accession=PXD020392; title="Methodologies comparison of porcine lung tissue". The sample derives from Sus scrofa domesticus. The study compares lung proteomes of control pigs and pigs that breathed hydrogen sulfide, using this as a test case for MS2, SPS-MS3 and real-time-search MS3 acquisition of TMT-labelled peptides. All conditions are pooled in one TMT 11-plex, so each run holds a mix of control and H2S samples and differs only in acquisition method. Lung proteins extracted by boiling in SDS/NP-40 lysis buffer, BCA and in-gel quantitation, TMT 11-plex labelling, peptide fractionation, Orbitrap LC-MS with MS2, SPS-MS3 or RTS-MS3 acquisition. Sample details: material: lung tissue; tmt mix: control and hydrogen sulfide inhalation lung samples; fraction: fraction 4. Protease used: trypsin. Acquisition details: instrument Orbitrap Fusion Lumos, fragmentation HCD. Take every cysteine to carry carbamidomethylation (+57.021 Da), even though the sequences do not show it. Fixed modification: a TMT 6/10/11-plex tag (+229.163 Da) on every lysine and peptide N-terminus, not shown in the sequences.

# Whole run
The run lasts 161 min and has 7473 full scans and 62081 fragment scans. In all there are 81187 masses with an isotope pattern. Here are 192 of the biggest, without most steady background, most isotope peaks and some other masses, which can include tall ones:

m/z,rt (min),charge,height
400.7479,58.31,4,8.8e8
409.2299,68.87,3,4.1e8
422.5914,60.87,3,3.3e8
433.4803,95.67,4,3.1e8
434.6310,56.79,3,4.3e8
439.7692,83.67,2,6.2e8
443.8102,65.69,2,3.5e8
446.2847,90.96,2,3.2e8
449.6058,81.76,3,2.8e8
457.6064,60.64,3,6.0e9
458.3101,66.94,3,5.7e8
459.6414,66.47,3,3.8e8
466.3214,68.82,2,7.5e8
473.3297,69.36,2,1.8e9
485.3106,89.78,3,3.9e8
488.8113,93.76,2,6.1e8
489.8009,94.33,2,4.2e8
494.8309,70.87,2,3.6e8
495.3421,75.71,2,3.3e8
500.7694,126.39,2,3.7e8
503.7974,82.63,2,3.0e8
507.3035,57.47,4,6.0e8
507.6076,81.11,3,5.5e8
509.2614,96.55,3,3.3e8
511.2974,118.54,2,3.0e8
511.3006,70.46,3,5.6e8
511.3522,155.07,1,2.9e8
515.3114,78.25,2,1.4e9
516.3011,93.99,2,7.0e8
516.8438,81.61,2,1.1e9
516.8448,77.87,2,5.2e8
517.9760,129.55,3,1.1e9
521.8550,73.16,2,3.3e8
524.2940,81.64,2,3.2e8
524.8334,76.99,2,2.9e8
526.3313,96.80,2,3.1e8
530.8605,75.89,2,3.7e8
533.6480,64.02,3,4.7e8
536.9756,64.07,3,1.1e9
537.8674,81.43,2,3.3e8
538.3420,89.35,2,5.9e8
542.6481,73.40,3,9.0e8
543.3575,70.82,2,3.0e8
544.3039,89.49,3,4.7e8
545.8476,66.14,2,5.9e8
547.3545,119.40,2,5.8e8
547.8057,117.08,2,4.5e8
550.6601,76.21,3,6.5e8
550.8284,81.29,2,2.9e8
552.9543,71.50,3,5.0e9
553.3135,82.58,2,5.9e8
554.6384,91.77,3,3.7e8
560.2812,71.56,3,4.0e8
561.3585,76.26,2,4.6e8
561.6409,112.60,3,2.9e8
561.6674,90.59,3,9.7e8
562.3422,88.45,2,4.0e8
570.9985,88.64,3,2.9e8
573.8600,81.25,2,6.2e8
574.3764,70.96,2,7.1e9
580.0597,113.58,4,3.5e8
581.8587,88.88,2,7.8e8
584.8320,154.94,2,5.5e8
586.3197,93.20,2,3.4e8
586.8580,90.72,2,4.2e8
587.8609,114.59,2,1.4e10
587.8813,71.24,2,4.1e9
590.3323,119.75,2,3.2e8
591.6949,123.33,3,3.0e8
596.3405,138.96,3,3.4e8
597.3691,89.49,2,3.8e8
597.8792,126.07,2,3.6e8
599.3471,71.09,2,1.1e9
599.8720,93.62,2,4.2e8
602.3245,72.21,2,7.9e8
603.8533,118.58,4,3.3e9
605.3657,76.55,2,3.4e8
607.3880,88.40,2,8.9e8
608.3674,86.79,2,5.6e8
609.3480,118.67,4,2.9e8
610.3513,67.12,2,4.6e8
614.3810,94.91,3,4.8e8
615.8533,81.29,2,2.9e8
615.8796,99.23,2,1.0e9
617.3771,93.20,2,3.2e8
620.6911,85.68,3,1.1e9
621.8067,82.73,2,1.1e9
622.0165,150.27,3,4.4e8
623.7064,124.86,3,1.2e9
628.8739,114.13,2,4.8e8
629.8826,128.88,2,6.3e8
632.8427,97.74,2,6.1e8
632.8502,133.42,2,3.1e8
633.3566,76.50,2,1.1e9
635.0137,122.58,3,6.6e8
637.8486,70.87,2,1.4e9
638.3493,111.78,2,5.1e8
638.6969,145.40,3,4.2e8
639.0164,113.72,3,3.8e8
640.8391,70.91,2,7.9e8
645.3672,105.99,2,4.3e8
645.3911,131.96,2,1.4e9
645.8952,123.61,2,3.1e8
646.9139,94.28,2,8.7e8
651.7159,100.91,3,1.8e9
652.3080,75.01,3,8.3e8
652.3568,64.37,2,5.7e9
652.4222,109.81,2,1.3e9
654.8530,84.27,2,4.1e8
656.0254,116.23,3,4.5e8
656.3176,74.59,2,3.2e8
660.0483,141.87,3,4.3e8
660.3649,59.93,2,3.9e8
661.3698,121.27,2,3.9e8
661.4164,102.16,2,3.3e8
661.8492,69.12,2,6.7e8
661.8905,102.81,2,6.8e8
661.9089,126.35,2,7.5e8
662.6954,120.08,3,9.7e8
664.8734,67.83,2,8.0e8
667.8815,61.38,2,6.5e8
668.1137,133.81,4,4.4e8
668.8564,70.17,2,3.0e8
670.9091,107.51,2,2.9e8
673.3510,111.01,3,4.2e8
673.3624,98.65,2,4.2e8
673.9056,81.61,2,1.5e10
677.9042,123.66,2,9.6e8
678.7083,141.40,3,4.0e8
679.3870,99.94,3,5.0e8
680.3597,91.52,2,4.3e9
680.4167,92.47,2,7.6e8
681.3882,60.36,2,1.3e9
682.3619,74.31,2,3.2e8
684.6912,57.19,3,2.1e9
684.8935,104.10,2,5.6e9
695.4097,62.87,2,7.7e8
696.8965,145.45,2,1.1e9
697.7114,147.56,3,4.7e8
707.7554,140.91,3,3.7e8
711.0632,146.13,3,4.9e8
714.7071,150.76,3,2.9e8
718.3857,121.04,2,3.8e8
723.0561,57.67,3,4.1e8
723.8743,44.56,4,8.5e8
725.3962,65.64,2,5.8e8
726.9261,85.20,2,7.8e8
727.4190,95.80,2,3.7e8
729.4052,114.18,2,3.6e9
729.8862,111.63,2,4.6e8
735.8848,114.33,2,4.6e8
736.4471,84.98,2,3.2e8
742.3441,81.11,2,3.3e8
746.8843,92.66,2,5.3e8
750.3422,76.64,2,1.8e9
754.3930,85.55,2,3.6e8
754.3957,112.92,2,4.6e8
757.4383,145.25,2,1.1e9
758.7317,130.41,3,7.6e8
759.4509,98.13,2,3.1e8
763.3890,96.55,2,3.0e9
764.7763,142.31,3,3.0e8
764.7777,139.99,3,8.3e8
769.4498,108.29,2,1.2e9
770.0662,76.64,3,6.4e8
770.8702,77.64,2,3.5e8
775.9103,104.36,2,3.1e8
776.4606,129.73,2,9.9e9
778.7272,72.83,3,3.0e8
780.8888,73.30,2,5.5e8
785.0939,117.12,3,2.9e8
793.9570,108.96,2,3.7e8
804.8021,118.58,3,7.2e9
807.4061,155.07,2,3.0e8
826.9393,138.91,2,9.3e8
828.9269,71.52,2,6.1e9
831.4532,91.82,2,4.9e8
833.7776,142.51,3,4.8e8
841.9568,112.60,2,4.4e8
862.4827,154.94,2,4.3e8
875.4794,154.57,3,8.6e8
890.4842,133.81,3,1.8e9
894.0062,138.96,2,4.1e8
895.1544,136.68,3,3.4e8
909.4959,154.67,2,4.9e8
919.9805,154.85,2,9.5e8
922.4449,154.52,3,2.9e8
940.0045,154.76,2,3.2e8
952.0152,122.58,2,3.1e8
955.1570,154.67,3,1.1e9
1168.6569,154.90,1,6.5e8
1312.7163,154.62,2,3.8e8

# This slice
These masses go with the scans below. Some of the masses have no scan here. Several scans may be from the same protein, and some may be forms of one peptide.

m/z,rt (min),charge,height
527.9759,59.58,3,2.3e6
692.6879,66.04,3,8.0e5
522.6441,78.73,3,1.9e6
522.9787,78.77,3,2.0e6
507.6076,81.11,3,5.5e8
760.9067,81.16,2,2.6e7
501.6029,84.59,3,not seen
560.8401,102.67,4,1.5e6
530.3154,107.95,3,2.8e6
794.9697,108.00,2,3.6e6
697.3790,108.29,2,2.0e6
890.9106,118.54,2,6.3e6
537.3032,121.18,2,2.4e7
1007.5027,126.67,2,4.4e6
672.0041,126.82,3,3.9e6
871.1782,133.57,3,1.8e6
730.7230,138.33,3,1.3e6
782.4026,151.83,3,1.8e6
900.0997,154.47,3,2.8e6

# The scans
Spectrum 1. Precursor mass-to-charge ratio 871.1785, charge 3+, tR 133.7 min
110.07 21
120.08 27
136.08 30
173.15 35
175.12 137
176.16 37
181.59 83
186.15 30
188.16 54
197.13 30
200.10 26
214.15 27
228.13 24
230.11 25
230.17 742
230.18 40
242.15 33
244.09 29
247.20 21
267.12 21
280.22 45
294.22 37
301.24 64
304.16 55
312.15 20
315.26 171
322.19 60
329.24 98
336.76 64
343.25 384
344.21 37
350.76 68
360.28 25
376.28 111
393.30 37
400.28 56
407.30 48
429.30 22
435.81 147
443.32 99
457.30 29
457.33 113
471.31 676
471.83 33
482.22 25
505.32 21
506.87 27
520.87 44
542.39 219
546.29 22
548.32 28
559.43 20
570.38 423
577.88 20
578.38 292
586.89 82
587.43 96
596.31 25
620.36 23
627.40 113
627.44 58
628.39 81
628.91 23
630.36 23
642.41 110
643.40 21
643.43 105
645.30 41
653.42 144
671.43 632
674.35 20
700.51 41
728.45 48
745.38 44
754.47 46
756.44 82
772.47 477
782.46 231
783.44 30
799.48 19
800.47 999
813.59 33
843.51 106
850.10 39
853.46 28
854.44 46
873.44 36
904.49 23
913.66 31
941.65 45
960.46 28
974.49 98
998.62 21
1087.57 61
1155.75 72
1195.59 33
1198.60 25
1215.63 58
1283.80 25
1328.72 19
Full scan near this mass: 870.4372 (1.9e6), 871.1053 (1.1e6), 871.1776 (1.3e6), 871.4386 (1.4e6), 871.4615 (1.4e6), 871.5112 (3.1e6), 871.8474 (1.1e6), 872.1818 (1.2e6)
Leading candidate: KIIGAVDQIQLTQAQLEER (99%)
Protein: Caveolae associated protein 1 (A0A8D1CV09)
Matched peaks:
230.17  whole tag
578.38  b7++
435.81  b4++
175.12  y1
642.41  b8++
974.49  y8
587.43  b1
1155.75  b7
350.76  b2++
1087.57  y9
1215.63  y10
304.16  y2
407.30  b3++
754.47  b10-NH3++
941.65  b5
745.38  y6
520.87  b6++
700.51  b2
294.22  b1++
873.44  y7
813.59  b3
913.66  a5
1198.60  y10-NH3
1283.80  b8
546.29  y4
674.35  y5
559.43  a1
1328.72  y11

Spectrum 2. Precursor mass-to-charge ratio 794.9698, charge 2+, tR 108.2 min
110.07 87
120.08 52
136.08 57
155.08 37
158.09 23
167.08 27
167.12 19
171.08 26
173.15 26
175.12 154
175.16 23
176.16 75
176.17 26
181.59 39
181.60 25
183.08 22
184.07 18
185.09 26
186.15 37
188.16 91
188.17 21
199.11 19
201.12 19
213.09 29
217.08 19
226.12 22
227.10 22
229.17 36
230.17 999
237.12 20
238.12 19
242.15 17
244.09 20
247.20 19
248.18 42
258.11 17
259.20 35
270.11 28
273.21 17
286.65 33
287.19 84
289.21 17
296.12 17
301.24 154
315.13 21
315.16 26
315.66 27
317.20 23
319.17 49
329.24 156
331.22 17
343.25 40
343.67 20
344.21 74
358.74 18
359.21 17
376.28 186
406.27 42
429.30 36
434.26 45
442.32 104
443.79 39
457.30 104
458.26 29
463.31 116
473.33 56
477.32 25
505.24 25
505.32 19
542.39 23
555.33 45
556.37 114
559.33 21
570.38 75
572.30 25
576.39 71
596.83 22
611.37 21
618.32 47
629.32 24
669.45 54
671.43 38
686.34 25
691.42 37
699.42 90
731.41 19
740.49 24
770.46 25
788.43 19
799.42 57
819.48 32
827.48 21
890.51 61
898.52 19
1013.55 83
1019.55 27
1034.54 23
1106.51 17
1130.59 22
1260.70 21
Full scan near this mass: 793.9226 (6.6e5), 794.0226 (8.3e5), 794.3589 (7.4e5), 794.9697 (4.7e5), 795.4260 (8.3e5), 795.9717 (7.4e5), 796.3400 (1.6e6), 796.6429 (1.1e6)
Leading candidate: VLQEAGADISK (99%)
Protein: N-acetyltaurine hydrolase (PTER, A0A8D0TR45)
Matched peaks:
230.17  whole tag
376.28  y1
329.24  b1
301.24  a1
463.31  y2
442.32  b2
699.42  b4
1013.55  b8
570.38  b3
576.39  y3
890.51  y7
671.43  a4
691.42  y4
819.48  y6
1019.55  y8
770.46  b5
542.39  a3
1130.59  y9-NH3
1260.70  y10
827.48  b6
315.13  int. AGAD
244.09  int. GAD
898.52  b7
258.11  int. EAG

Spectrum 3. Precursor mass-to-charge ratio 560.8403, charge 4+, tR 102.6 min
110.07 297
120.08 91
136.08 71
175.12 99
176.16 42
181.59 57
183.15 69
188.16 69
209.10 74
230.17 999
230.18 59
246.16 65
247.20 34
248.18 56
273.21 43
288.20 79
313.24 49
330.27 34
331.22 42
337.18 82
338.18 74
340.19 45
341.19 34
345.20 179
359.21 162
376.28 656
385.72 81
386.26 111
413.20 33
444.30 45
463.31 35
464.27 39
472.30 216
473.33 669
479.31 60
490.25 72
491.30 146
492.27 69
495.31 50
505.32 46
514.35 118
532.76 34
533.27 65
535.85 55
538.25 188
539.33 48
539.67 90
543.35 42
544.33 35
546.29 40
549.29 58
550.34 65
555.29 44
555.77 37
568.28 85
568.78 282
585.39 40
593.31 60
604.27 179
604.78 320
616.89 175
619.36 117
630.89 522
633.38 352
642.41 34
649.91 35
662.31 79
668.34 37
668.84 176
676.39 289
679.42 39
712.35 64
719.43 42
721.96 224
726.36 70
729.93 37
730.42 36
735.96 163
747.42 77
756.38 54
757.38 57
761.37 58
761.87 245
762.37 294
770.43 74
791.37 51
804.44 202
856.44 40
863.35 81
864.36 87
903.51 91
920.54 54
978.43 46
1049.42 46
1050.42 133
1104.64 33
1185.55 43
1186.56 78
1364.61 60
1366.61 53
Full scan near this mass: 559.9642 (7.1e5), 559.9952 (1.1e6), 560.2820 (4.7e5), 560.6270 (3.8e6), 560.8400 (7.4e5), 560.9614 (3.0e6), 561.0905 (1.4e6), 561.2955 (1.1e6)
Leading candidate: ELFGAGVKPIHAADK (99%)
Protein: poly(A)-specific ribonuclease (CNOT6L, A0A4X1SVR3)
Matched peaks:
230.17  whole tag
376.28  y1
630.89  b8++
633.38  y4
110.07  imm. H
676.39  b4
472.30  b2
804.44  b6
735.96  b10++
359.21  b1
491.30  y2
514.35  int. GVK
619.36  b3
120.08  imm. F
903.51  b7
385.72  y5++
747.42  b5
770.43  y5
246.16  y2++
444.30  a2
331.22  a1
719.43  a5
585.39  int. AGVK
679.42  b9++
544.33  y3-H2O

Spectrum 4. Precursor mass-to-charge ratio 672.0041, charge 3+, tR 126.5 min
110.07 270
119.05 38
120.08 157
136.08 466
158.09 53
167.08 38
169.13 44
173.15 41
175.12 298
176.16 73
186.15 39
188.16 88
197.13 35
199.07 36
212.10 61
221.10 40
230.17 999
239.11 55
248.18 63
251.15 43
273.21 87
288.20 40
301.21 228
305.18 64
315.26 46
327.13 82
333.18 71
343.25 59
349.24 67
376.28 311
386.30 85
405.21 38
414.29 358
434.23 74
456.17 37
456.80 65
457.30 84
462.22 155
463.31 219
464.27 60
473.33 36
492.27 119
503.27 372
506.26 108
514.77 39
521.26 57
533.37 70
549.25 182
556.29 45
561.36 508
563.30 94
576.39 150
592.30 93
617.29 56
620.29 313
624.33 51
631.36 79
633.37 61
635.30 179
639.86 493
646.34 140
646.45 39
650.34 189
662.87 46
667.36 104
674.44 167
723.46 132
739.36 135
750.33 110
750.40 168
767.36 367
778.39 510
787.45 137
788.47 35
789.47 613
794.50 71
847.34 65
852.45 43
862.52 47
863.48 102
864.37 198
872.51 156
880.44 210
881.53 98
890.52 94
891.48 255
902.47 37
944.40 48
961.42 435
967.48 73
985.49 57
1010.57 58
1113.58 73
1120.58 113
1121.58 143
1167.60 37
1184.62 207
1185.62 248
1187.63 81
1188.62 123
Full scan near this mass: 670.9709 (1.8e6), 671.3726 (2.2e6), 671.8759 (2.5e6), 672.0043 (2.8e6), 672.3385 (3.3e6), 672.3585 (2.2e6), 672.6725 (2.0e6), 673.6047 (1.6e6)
Leading candidate: AIFLDTYPNDETTER (99%)
Protein: Lectin, mannose binding 2 (A0A8D2BUM3)
Matched peaks:
230.17  whole tag
789.47  b5
561.36  b3
136.08  imm. Y
961.42  y8
414.29  b2
175.12  y1
301.21  b1
864.37  y7
635.30  y5
674.44  b4
120.08  imm. F
872.51  b6-H2O
750.33  y6
506.26  y4
890.52  b6
273.21  a1
386.30  a2
327.13  int. PND
533.37  a3
847.34  y7-NH3
617.29  y5-H2O
158.09  y1-NH3
944.40  y8-NH3
862.52  a6
646.45  a4
405.21  y3
456.17  int. PNDE

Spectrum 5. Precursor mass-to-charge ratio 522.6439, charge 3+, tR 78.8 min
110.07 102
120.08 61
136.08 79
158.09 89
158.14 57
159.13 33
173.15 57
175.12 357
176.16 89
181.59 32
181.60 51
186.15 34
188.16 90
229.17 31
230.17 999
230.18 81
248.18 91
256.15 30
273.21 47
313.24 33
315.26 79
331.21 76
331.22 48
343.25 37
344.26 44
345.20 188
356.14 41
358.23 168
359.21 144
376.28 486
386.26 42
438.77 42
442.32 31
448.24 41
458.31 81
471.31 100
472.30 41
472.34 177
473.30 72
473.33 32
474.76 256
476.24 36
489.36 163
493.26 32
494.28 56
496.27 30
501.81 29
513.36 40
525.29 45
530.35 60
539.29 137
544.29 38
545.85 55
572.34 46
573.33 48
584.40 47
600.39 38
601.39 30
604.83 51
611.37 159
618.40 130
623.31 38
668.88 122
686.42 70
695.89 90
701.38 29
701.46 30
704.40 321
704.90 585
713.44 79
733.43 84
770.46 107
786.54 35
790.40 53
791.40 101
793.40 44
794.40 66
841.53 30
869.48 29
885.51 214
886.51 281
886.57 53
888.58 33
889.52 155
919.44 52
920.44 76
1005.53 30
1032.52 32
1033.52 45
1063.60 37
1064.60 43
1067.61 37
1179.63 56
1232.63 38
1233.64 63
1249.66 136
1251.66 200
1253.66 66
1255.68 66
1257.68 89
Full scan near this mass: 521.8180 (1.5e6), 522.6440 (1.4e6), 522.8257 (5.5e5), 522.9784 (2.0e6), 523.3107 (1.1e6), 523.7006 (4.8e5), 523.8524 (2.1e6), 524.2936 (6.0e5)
Leading candidate: DMKDEIK (99%)
Protein: IKBKB interacting protein (IKBIP, A0A4X1SQH7)
Matched peaks:
230.17  whole tag
376.28  y1
474.76  b4++
345.20  b1
489.36  y2
611.37  y6++
539.29  b5++
618.40  y3
733.43  y4
545.85  y5++
448.24  a2
600.39  y3-H2O
476.24  b2

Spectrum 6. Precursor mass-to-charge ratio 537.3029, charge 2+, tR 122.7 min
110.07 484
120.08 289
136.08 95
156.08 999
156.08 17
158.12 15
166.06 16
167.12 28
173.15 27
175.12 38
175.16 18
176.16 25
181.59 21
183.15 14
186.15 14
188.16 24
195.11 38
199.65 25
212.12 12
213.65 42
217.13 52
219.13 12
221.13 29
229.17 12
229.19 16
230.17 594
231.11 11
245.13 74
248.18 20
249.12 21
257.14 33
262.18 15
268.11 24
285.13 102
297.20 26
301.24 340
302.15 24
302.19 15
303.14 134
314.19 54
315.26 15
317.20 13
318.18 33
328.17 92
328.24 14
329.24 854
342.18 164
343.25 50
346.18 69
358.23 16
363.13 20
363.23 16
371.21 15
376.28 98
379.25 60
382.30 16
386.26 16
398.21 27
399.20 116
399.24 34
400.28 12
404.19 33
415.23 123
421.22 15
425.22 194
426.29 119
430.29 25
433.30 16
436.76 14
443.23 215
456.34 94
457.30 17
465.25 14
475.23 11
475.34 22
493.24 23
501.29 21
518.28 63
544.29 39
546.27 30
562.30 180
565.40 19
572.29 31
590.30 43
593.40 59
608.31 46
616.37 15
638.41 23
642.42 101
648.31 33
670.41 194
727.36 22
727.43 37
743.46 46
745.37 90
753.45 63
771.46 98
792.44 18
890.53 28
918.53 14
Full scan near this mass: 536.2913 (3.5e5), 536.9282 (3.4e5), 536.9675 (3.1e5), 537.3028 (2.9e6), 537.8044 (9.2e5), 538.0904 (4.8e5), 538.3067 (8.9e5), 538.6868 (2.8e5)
Leading candidate: VPPFTFH (90%)
Protein: Caveolae associated protein 1 (A0A8D1CV09)
Matched peaks:
156.08  y1
329.24  b1
230.17  whole tag
110.07  imm. H
301.24  a1
120.08  imm. F
443.23  int. PPFT
670.41  b4
342.18  int. PPF
303.14  y2
426.29  b2
285.13  y2-H2O
642.42  a4
771.46  b5
328.17  int. PFT-H2O
745.37  y6
245.13  int. PF
346.18  int. PFT
753.45  b5-H2O
217.13  int. PF-CO
743.46  a5
590.30  int. PPFTF
195.11  int. PP
648.31  y5
404.19  y3
221.13  int. FT-CO
167.12  int. PP-CO
890.53  a6
493.24  int. PFTF
727.36  y6-H2O
249.12  int. FT
918.53  b6
231.11  int. FT-H2O

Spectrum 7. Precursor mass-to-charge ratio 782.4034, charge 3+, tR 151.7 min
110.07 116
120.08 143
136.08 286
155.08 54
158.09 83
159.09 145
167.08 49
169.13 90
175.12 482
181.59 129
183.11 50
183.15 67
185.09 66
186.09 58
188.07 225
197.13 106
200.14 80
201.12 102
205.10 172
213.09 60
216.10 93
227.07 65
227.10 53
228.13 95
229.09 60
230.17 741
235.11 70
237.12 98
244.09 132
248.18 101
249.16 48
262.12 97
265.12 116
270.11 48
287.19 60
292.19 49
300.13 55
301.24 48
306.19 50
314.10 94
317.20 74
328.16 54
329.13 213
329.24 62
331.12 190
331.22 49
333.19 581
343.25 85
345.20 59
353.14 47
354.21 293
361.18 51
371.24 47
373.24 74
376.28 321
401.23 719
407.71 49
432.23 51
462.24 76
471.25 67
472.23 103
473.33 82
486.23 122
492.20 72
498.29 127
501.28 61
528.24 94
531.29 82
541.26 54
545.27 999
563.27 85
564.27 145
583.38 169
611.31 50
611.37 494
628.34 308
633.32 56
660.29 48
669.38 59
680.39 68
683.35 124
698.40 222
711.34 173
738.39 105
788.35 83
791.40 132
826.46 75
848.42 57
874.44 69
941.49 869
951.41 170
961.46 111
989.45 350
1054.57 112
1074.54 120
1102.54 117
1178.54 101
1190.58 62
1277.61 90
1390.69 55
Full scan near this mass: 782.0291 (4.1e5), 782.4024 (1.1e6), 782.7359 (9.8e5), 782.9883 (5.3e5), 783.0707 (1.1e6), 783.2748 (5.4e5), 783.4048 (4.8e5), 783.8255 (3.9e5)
Leading candidate: GNPLSQDILNLYQDPDGTR (99%)
Protein: poly(A)-specific ribonuclease (CNOT6L, A0A4X1SVR3)
Matched peaks:
545.27  y5
941.49  b7
230.17  whole tag
401.23  b2
333.19  y3
611.37  b4
175.12  y1
136.08  imm. Y
698.40  b5
331.12  int. SQD
951.41  y8
583.38  a4
244.09  int. QD
498.29  b3
1054.57  b8
201.12  int. LS
1178.54  y10
228.13  int. LN
528.24  y5-NH3
216.10  y4-NH3++
788.35  y7
158.09  y1-NH3
200.14  int. LN-CO
826.46  b6
373.24  a2
680.39  b5-H2O
185.09  int. DP-CO
213.09  int. DP
287.19  b1
541.26  int. PLSQD
183.11  int. LS-H2O
270.11  int. PDG
660.29  y6

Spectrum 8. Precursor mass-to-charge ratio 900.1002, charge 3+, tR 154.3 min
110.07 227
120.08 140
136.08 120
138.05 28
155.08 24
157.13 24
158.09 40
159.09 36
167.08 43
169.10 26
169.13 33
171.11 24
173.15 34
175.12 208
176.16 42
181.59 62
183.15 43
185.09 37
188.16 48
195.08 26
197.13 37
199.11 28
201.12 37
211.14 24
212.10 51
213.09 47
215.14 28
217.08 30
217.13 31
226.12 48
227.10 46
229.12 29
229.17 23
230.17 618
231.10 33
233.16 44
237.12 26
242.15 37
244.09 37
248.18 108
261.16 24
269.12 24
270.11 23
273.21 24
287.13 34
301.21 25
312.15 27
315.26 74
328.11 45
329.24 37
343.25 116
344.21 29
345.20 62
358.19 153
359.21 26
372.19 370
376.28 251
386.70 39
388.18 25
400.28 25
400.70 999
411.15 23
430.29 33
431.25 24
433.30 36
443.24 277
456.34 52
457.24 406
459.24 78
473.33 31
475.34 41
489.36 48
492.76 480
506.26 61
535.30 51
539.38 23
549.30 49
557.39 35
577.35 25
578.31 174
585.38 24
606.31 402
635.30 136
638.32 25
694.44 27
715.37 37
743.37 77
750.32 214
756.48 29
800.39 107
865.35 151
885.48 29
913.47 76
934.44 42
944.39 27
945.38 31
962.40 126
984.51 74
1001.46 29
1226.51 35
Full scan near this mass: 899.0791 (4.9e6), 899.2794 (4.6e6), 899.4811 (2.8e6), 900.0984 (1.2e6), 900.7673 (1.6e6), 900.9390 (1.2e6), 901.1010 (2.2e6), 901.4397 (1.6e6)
Compared with scan 4, the neutral mass is about 684.29 Da heavier. Shared peaks include that scan's y1, y4, y5 and y6.
Leading candidate: DNFHGLAIFLDTYPN(+0.98)DETTER (99%)
Protein: Lectin, mannose binding 2 (A0A8D2BUM3)
Matched peaks:
400.70  b5++
230.17  whole tag
492.76  b7++
457.24  b6++
606.31  b3
372.19  b4++
110.07  imm. H
750.32  y6
175.12  y1
578.31  a3
865.35  y7
120.08  imm. F
635.30  y5
962.40  y8
136.08  imm. Y
800.39  b5
459.24  b2
743.37  b4
913.47  b6
984.51  b7
345.20  b1
506.26  y4
549.30  b8++
213.09  int. PN(+0.98)
328.11  int. PN(+0.98)D
233.16  int. IF-CO
158.09  y1-NH3
185.09  int. PN(+0.98)-CO
715.37  a4
201.12  int. LD-CO
242.15  int. GLA
1226.51  y10
287.13  y2-NH3
231.10  int. ET
945.38  y8-NH3
217.08  int. DT
229.12  int. LD
885.48  a6
944.39  y8-H2O
388.18  y3-NH3
171.11  int. GL
431.25  a2
261.16  int. IF

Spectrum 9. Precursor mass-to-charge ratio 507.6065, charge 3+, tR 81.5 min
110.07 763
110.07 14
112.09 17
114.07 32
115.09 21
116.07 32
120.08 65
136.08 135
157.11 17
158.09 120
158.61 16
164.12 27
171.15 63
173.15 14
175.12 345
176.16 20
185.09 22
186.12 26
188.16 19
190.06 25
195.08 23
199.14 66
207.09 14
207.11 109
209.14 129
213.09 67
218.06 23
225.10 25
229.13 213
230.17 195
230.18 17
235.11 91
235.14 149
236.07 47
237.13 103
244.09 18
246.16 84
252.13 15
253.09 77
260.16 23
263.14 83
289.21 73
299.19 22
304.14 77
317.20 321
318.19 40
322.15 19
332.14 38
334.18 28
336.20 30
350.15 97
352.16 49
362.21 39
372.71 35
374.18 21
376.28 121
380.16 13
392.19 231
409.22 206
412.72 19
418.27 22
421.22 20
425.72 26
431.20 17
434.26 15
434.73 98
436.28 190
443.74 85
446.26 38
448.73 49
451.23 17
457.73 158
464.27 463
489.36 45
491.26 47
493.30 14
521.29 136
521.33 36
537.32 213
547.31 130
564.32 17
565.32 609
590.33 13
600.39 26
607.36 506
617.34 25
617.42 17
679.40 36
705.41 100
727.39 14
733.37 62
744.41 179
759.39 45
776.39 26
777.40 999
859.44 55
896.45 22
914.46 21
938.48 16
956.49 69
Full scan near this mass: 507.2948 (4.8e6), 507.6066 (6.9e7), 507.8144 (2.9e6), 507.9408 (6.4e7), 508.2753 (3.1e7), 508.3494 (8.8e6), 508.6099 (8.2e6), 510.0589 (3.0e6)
Leading candidate: SFTPDHVVYAR (99%)
Protein: Caveolae associated protein 1 (A0A8D1CV09)
Matched peaks:
777.40  b5
110.07  imm. H
565.32  b3
607.36  y5
464.27  b2
175.12  y1
317.20  b1
392.19  y3-NH3
537.32  a3
229.13  y2-NH3
409.22  y3
230.17  whole tag
436.28  a2
744.41  y6
457.73  b6++
235.14  int. VY-CO
136.08  imm. Y
547.31  b3-H2O
209.14  int. HV-CO
158.09  y1-NH3
207.11  int. YA-CO
237.13  int. HV
350.15  int. PDH
235.11  int. YA
246.16  y2
263.14  int. VY
253.09  int. DH
289.21  a1
956.49  y8
213.09  int. PD
199.14  int. VV
120.08  imm. F
171.15  int. VV-CO
859.44  y7
352.16  int. DHV
448.73  b6-H2O++
491.26  y4-NH3
759.39  b5-H2O
362.21  int. VVY
446.26  b2-H2O
372.71  y6++
336.20  int. HVV
334.18  int. VYA
225.10  int. DH-CO
185.09  int. PD-CO
896.45  b6-H2O
914.46  b6
421.22  y7-H2O++
112.09  imm. R-NH3
451.23  int. DHVV
157.11  y1-H2O
938.48  y8-H2O
727.39  y6-NH3
590.33  y5-NH3

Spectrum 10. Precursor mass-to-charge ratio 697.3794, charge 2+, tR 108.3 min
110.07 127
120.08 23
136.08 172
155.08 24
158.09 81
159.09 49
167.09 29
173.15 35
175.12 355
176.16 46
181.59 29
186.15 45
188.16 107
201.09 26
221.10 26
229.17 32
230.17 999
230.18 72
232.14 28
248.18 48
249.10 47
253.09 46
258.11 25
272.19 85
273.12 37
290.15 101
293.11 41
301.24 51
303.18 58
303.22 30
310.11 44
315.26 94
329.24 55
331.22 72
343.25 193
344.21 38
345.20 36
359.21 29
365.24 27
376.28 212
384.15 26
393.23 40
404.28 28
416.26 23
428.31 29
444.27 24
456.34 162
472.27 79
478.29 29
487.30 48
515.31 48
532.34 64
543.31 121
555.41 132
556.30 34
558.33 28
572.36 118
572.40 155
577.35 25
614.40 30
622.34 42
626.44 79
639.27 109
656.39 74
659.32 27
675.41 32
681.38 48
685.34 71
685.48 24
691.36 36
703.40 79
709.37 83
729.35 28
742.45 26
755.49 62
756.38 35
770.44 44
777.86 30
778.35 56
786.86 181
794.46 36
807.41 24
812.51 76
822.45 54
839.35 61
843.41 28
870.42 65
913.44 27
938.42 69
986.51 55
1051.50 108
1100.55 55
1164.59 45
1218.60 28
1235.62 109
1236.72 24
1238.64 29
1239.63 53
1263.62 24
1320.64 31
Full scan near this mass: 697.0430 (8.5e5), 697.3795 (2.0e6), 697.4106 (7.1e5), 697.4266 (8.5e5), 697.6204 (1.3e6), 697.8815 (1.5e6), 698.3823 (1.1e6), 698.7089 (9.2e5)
Leading candidate: LLVAEGYEDR (99%)
Protein: N-acetyltaurine hydrolase (PTER, A0A8D0TR45)
Matched peaks:
230.17  whole tag
175.12  y1
343.25  b1
136.08  imm. Y
456.34  b2
555.41  b3
639.27  y5
1051.50  y9
290.15  y2
315.26  a1
158.09  y1-NH3
626.44  b4
812.51  b6
938.42  y8
755.49  b5
839.35  y7
273.12  y2-NH3
258.11  int. AEG
Likely co-fragmented peptide: TFGSSLPVK [z=2] - y1 376.28, b2 478.29, y3 572.40, b4 622.34, y4 685.48, b5 709.37, b6 822.45

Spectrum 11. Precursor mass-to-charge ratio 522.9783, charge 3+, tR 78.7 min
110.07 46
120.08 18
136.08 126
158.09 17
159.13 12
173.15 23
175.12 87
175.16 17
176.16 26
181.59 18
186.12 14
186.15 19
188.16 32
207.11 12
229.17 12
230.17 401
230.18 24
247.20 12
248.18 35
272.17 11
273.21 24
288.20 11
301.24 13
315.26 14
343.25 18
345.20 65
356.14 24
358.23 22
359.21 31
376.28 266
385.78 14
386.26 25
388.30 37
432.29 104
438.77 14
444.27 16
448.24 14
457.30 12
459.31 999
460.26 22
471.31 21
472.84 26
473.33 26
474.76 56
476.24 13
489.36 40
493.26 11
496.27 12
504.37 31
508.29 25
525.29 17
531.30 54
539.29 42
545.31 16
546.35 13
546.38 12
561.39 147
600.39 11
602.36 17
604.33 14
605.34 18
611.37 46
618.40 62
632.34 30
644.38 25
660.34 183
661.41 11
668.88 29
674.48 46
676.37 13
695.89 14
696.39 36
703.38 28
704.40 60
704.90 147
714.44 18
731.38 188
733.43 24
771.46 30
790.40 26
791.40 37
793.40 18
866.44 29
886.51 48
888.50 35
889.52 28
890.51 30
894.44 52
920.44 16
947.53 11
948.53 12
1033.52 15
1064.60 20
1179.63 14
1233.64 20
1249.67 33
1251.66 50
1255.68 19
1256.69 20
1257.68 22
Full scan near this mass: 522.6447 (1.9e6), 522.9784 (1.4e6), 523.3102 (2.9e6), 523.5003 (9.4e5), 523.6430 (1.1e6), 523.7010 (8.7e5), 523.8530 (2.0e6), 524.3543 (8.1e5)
Leading candidate: DMKDEIK isolated at M+1 (90%)
Protein: IKBKB interacting protein (IKBIP, A0A4X1SQH7)
Matched peaks:
230.17  whole tag
376.28  y1
345.20  b1
618.40  y3
474.76  b4++
611.37  y6++
539.29  b5++
489.36  y2
733.43  y4
602.36  y6-H2O++
448.24  a2
476.24  b2
948.53  b4
600.39  y3-H2O

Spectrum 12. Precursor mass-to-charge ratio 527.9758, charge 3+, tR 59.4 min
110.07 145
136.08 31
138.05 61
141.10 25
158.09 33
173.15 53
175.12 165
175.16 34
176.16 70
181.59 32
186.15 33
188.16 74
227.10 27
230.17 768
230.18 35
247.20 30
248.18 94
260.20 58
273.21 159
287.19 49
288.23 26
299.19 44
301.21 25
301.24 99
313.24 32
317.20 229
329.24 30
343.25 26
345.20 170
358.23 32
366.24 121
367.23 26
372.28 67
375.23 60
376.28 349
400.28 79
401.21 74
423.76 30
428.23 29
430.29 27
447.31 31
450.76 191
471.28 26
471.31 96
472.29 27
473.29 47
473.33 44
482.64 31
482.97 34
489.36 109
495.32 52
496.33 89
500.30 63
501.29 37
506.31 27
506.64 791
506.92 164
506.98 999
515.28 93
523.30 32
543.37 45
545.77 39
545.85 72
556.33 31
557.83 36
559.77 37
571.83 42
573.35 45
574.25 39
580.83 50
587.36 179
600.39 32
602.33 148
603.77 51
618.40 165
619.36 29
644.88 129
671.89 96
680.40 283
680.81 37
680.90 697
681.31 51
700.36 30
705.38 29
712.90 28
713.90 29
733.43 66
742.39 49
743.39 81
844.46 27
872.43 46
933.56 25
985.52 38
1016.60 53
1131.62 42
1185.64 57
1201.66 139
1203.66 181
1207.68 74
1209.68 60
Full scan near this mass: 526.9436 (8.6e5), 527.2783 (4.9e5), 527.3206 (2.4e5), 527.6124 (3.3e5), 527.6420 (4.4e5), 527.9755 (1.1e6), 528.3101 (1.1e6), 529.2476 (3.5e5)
Against scan 5, the neutral mass is about 16.00 Da heavier. The peaks in common include that scan's b1, y1, y2, y3, y4 and y5++. Moved by the same mass, divided by the ion's charge: that scan's y6++ to 619.36.
Leading candidate: DM(+15.99)KDEIK (90%)
Protein: IKBKB interacting protein (IKBIP, A0A4X1SQH7)
Matched peaks:
506.98  p-CH4SO+++ isotope
506.64  p-CH4SO+++
230.17  whole tag
376.28  y1
317.20  a1
587.36  y6-CH4SO++
345.20  b1
618.40  y3
489.36  y2
545.85  y5++
733.43  y4
600.39  y3-H2O
619.36  y6++
428.23  b2-CH4SO

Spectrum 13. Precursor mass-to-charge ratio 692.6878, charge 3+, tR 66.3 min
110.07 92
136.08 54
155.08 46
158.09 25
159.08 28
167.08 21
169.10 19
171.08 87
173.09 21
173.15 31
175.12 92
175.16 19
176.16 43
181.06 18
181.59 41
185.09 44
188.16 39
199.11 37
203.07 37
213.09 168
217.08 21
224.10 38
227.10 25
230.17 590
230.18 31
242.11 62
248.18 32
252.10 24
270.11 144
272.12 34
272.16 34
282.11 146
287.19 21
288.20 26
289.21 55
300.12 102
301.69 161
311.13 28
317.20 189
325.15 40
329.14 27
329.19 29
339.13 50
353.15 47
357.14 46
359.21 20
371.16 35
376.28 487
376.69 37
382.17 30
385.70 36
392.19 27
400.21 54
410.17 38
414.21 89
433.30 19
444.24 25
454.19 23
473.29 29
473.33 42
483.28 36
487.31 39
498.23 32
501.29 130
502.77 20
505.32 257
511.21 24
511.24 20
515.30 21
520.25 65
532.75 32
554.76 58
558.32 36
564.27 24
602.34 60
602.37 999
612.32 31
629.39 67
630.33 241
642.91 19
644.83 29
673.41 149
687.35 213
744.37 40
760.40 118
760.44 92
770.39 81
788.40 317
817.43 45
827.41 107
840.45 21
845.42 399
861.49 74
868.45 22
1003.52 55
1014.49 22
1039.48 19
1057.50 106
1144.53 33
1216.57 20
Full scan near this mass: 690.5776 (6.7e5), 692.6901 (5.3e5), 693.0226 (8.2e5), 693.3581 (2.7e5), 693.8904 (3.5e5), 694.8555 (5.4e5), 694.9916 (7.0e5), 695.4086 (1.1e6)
Leading candidate: SPSEGTGPDSATSAPEK (99%)
Protein: AT-hook transcription factor (AKNA, A0A4X1UWF8)
Matched peaks:
602.37  y3
230.17  whole tag
376.28  y1
845.42  b7
788.40  b6
505.32  y2
630.33  b4
687.35  b5
317.20  b1
213.09  int. PD
301.69  y3++
673.41  y4
282.11  int. PDS-H2O
270.11  int. GPD
501.29  b3
760.40  a6
827.41  b7-H2O
1057.50  b9
300.12  int. PDS
760.44  y5
770.39  b6-H2O
861.49  y6
602.34  a4
289.21  a1
357.14  int. GPDS
155.08  int. GP
817.43  a7
185.09  int. PS
487.31  y2-H2O
203.07  int. DS
199.11  int. PE-CO
483.28  b3-H2O
371.16  int. PSEG
1144.53  b10
612.32  b4-H2O
644.83  y11++
473.29  a3
159.08  int. GT
227.10  int. PE
217.08  int. SE
173.09  int. AT
167.08  int. PS-H2O
169.10  int. AP
1039.48  b9-H2O

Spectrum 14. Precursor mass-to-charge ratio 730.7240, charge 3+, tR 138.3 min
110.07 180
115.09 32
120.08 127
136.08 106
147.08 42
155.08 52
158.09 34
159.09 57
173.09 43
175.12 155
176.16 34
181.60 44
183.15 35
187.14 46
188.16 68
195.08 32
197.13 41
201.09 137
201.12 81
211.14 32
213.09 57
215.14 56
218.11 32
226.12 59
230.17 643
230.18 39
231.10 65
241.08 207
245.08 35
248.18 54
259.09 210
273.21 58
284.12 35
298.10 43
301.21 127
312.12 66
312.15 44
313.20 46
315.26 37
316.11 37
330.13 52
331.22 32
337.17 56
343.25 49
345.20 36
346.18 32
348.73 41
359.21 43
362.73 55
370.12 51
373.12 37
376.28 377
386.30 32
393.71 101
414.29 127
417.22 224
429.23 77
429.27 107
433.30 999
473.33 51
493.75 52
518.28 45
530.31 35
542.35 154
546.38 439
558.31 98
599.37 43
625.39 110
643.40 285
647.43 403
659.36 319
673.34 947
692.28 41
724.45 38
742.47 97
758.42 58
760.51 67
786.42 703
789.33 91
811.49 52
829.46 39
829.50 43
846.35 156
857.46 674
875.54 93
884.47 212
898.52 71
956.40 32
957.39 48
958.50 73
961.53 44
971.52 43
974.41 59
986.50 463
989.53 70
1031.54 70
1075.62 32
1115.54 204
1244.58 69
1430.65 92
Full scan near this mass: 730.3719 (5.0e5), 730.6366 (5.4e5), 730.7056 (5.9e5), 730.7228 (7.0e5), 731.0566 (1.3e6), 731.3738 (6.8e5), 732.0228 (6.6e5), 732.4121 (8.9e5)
Leading candidate: AQEDLAEEEADLTLGK (99%)
Protein: Unhealthy ribosome biogenesis protein 2 homolog (A0A481BR86)
Matched peaks:
433.30  y2
673.34  b4
786.42  b5
857.46  b6
230.17  whole tag
986.50  b7
546.38  y3
647.43  y4
376.28  y1
259.09  int. EE
241.08  int. EE-H2O
1115.54  b8
201.09  int. AE
301.21  b1
429.27  b2
558.31  b3
875.54  y6
1430.65  b11
958.50  a7
1244.58  b9
760.51  y5
312.12  int. AEE-H2O
231.10  int. EE-CO
758.42  a5
273.21  a1
215.14  int. LT
330.13  int. AEE
187.14  int. LT-CO
173.09  int. AE-CO
298.10  int. EAD-H2O
197.13  int. LT-H2O
829.46  a6
316.11  int. EAD
245.08  int. ED
530.31  a3
1075.62  y8
Likely co-fragmented peptide: AIQTVSCLLQGPCDAGNR [z=3] - y1 175.12, y3 346.18, b2 414.29, y4 417.22, b3 542.35, b4 643.40, y6 692.28, b5 742.47, y7 789.33, b6 829.50, y8 846.35, y9 974.41, b7 989.53

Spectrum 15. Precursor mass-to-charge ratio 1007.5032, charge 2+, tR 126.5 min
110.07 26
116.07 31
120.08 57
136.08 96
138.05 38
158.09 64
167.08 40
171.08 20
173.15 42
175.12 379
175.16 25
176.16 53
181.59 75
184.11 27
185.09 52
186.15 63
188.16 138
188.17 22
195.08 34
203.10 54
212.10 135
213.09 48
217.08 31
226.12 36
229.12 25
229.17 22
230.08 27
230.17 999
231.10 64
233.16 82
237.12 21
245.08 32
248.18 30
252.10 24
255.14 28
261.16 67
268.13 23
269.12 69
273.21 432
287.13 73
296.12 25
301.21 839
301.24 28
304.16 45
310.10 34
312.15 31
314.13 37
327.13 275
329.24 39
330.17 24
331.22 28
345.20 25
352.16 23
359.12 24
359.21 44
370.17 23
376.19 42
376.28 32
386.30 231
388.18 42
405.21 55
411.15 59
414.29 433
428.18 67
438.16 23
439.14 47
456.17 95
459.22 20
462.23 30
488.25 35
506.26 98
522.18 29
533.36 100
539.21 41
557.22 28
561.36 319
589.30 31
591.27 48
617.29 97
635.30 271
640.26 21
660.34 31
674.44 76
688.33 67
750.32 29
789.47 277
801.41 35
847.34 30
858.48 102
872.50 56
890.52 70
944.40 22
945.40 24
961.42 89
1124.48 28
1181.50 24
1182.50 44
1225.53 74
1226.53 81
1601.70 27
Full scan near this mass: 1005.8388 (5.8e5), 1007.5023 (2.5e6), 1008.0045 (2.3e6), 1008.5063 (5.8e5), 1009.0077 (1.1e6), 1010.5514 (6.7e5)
Same neutral mass as scan 4, at another charge and at about the same time. The peaks in common include that scan's b5, b6, y1, y3, y4, y5, y6 and y8.
Leading candidate: AIFLDTYPNDETTER (99%)
Protein: Lectin, mannose binding 2 (A0A8D2BUM3)
Matched peaks:
230.17  whole tag
301.21  b1
414.29  b2
273.21  a1
175.12  y1
561.36  b3
789.47  b5
327.13  int. PND
635.30  y5
386.30  a2
212.10  int. PN
533.36  a3
506.26  y4
617.29  y5-H2O
136.08  imm. Y
456.17  int. PNDE
961.42  y8
233.16  int. IF-CO
1226.53  y10 isotope
674.44  b4
1225.53  y10
287.13  y2-NH3
890.52  b6
261.16  int. IF
158.09  y1-NH3
231.10  int. ET
120.08  imm. F
872.50  b6-H2O
405.21  y3
203.10  int. TT
185.09  int. TT-H2O
213.09  int. ET-H2O
304.16  y2
388.18  y3-NH3
376.19  int. FLD
245.08  int. DE
217.08  int. DT
312.15  int. LDT-H2O
847.34  y7-NH3
750.32  y6
557.22  int. PNDET
1124.48  y9
230.08  int. ND
184.11  int. PN-CO
229.12  int. LD
945.40  y8-NH3 isotope
330.17  int. LDT
359.12  int. NDE
944.40  y8-NH3

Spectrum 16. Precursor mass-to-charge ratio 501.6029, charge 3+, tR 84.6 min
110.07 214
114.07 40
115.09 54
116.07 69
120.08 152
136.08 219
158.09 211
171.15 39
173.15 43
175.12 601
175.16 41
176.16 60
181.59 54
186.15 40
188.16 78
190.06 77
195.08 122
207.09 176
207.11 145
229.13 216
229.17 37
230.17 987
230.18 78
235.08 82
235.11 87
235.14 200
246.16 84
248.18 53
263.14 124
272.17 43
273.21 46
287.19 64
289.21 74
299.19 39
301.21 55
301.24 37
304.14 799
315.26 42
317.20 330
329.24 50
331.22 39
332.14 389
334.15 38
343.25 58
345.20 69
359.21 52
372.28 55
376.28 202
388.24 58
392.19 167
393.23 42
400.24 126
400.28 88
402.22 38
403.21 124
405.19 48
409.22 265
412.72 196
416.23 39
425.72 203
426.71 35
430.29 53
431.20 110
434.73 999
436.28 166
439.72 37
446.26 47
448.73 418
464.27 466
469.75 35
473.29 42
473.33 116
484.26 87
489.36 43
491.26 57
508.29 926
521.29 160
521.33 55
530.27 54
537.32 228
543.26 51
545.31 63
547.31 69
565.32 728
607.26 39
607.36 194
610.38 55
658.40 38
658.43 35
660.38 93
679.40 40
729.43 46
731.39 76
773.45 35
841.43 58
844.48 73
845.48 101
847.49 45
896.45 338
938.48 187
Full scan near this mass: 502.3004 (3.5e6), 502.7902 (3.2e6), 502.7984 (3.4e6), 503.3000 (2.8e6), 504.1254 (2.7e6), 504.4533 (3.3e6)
Relative to scan 9, the neutral mass is about 18.01 Da lighter. Shared peaks include scan 9's b1, b2, b3, y1, y2, y3 and y5. Shifted by that mass, divided by the ion's charge: scan 9's b6 to 896.45, b6++ to 448.73, y7 to 841.43, y8 to 938.48.
Leading candidate: SFTPD(-18.01)HVVYAR (85%)
Protein: Caveolae associated protein 1 (A0A8D1CV09)
Matched peaks:
230.17  whole tag
508.29  y4
565.32  b3
175.12  y1
464.27  b2
448.73  b6++
332.14  int. PD(-18.01)H
896.45  b6
317.20  b1
409.22  y3
537.32  a3
136.08  imm. Y
229.13  y2-NH3
110.07  imm. H
158.09  y1-NH3
235.14  int. VY-CO
607.36  y5
938.48  y8
207.09  int. D(-18.01)H-CO
392.19  y3-NH3
436.28  a2
120.08  imm. F
207.11  int. YA-CO
263.14  int. VY
195.08  int. PD(-18.01)
431.20  int. PD(-18.01)HV
235.11  int. YA
246.16  y2
235.08  int. D(-18.01)H
289.21  a1
547.31  b3-H2O
841.43  y7
491.26  y4-NH3
530.27  int. PD(-18.01)HVV
446.26  b2-H2O
334.15  int. D(-18.01)HV
439.72  b6-H2O++
469.75  y8++

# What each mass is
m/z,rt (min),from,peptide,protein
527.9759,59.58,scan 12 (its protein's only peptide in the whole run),DM(+15.99)KDEIK,IKBIP (rests on one peptide)
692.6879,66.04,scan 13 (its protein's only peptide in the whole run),SPSEGTGPDSATSAPEK,AKNA (rests on one peptide)
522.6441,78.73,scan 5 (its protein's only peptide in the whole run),DMKDEIK,IKBIP (rests on one peptide)
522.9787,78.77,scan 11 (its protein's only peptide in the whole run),DMKDEIK isolated at M+1,IKBIP (rests on one peptide)
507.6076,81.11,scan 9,SFTPDHVVYAR,Caveolae associated protein 1 (A0A8D1CV09)
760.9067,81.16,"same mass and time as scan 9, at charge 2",SFTPDHVVYAR,Caveolae associated protein 1 (A0A8D1CV09)
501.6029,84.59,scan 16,SFTPD(-18.01)HVVYAR,Caveolae associated protein 1 (A0A8D1CV09)
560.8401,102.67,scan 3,ELFGAGVKPIHAADK,CNOT6L
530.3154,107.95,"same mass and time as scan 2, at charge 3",VLQEAGADISK,PTER
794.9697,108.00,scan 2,VLQEAGADISK,PTER
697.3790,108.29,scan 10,LLVAEGYEDR,PTER
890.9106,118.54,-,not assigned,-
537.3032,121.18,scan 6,VPPFTFH,Caveolae associated protein 1 (A0A8D1CV09)
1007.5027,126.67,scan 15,AIFLDTYPNDETTER,"Lectin, mannose binding 2 (A0A8D2BUM3)"
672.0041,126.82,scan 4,AIFLDTYPNDETTER,"Lectin, mannose binding 2 (A0A8D2BUM3)"
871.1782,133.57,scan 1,KIIGAVDQIQLTQAQLEER,Caveolae associated protein 1 (A0A8D1CV09)
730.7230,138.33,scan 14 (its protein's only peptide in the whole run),AQEDLAEEEADLTLGK,Unhealthy ribosome biogenesis protein 2 homolog (A0A481BR86) (rests on one peptide)
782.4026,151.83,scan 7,GNPLSQDILNLYQDPDGTR,CNOT6L
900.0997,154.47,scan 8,DNFHGLAIFLDTYPN(+0.98)DETTER,"Lectin, mannose binding 2 (A0A8D2BUM3)"

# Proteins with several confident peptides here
- Scans 1, 6, 9 and 16: 3 peptides of Caveolae associated protein 1 (A0A8D1CV09). These scans cover residues 128-146, 368-378 and 386-392 of its 458 residues.
- Scans 2 and 10: 2 peptides of N-acetyltaurine hydrolase (PTER, A0A8D0TR45). These scans cover residues 215-225 and 283-292 of its 363 residues.
- Scans 3 and 7: 2 peptides of poly(A)-specific ribonuclease (CNOT6L, A0A4X1SVR3). These scans cover residues 267-285 and 470-484 of its 710 residues.
- Scans 4, 8 and 15: 2 peptides of Lectin, mannose binding 2 (A0A8D2BUM3). These scans cover residues 168-188 of its 372 residues.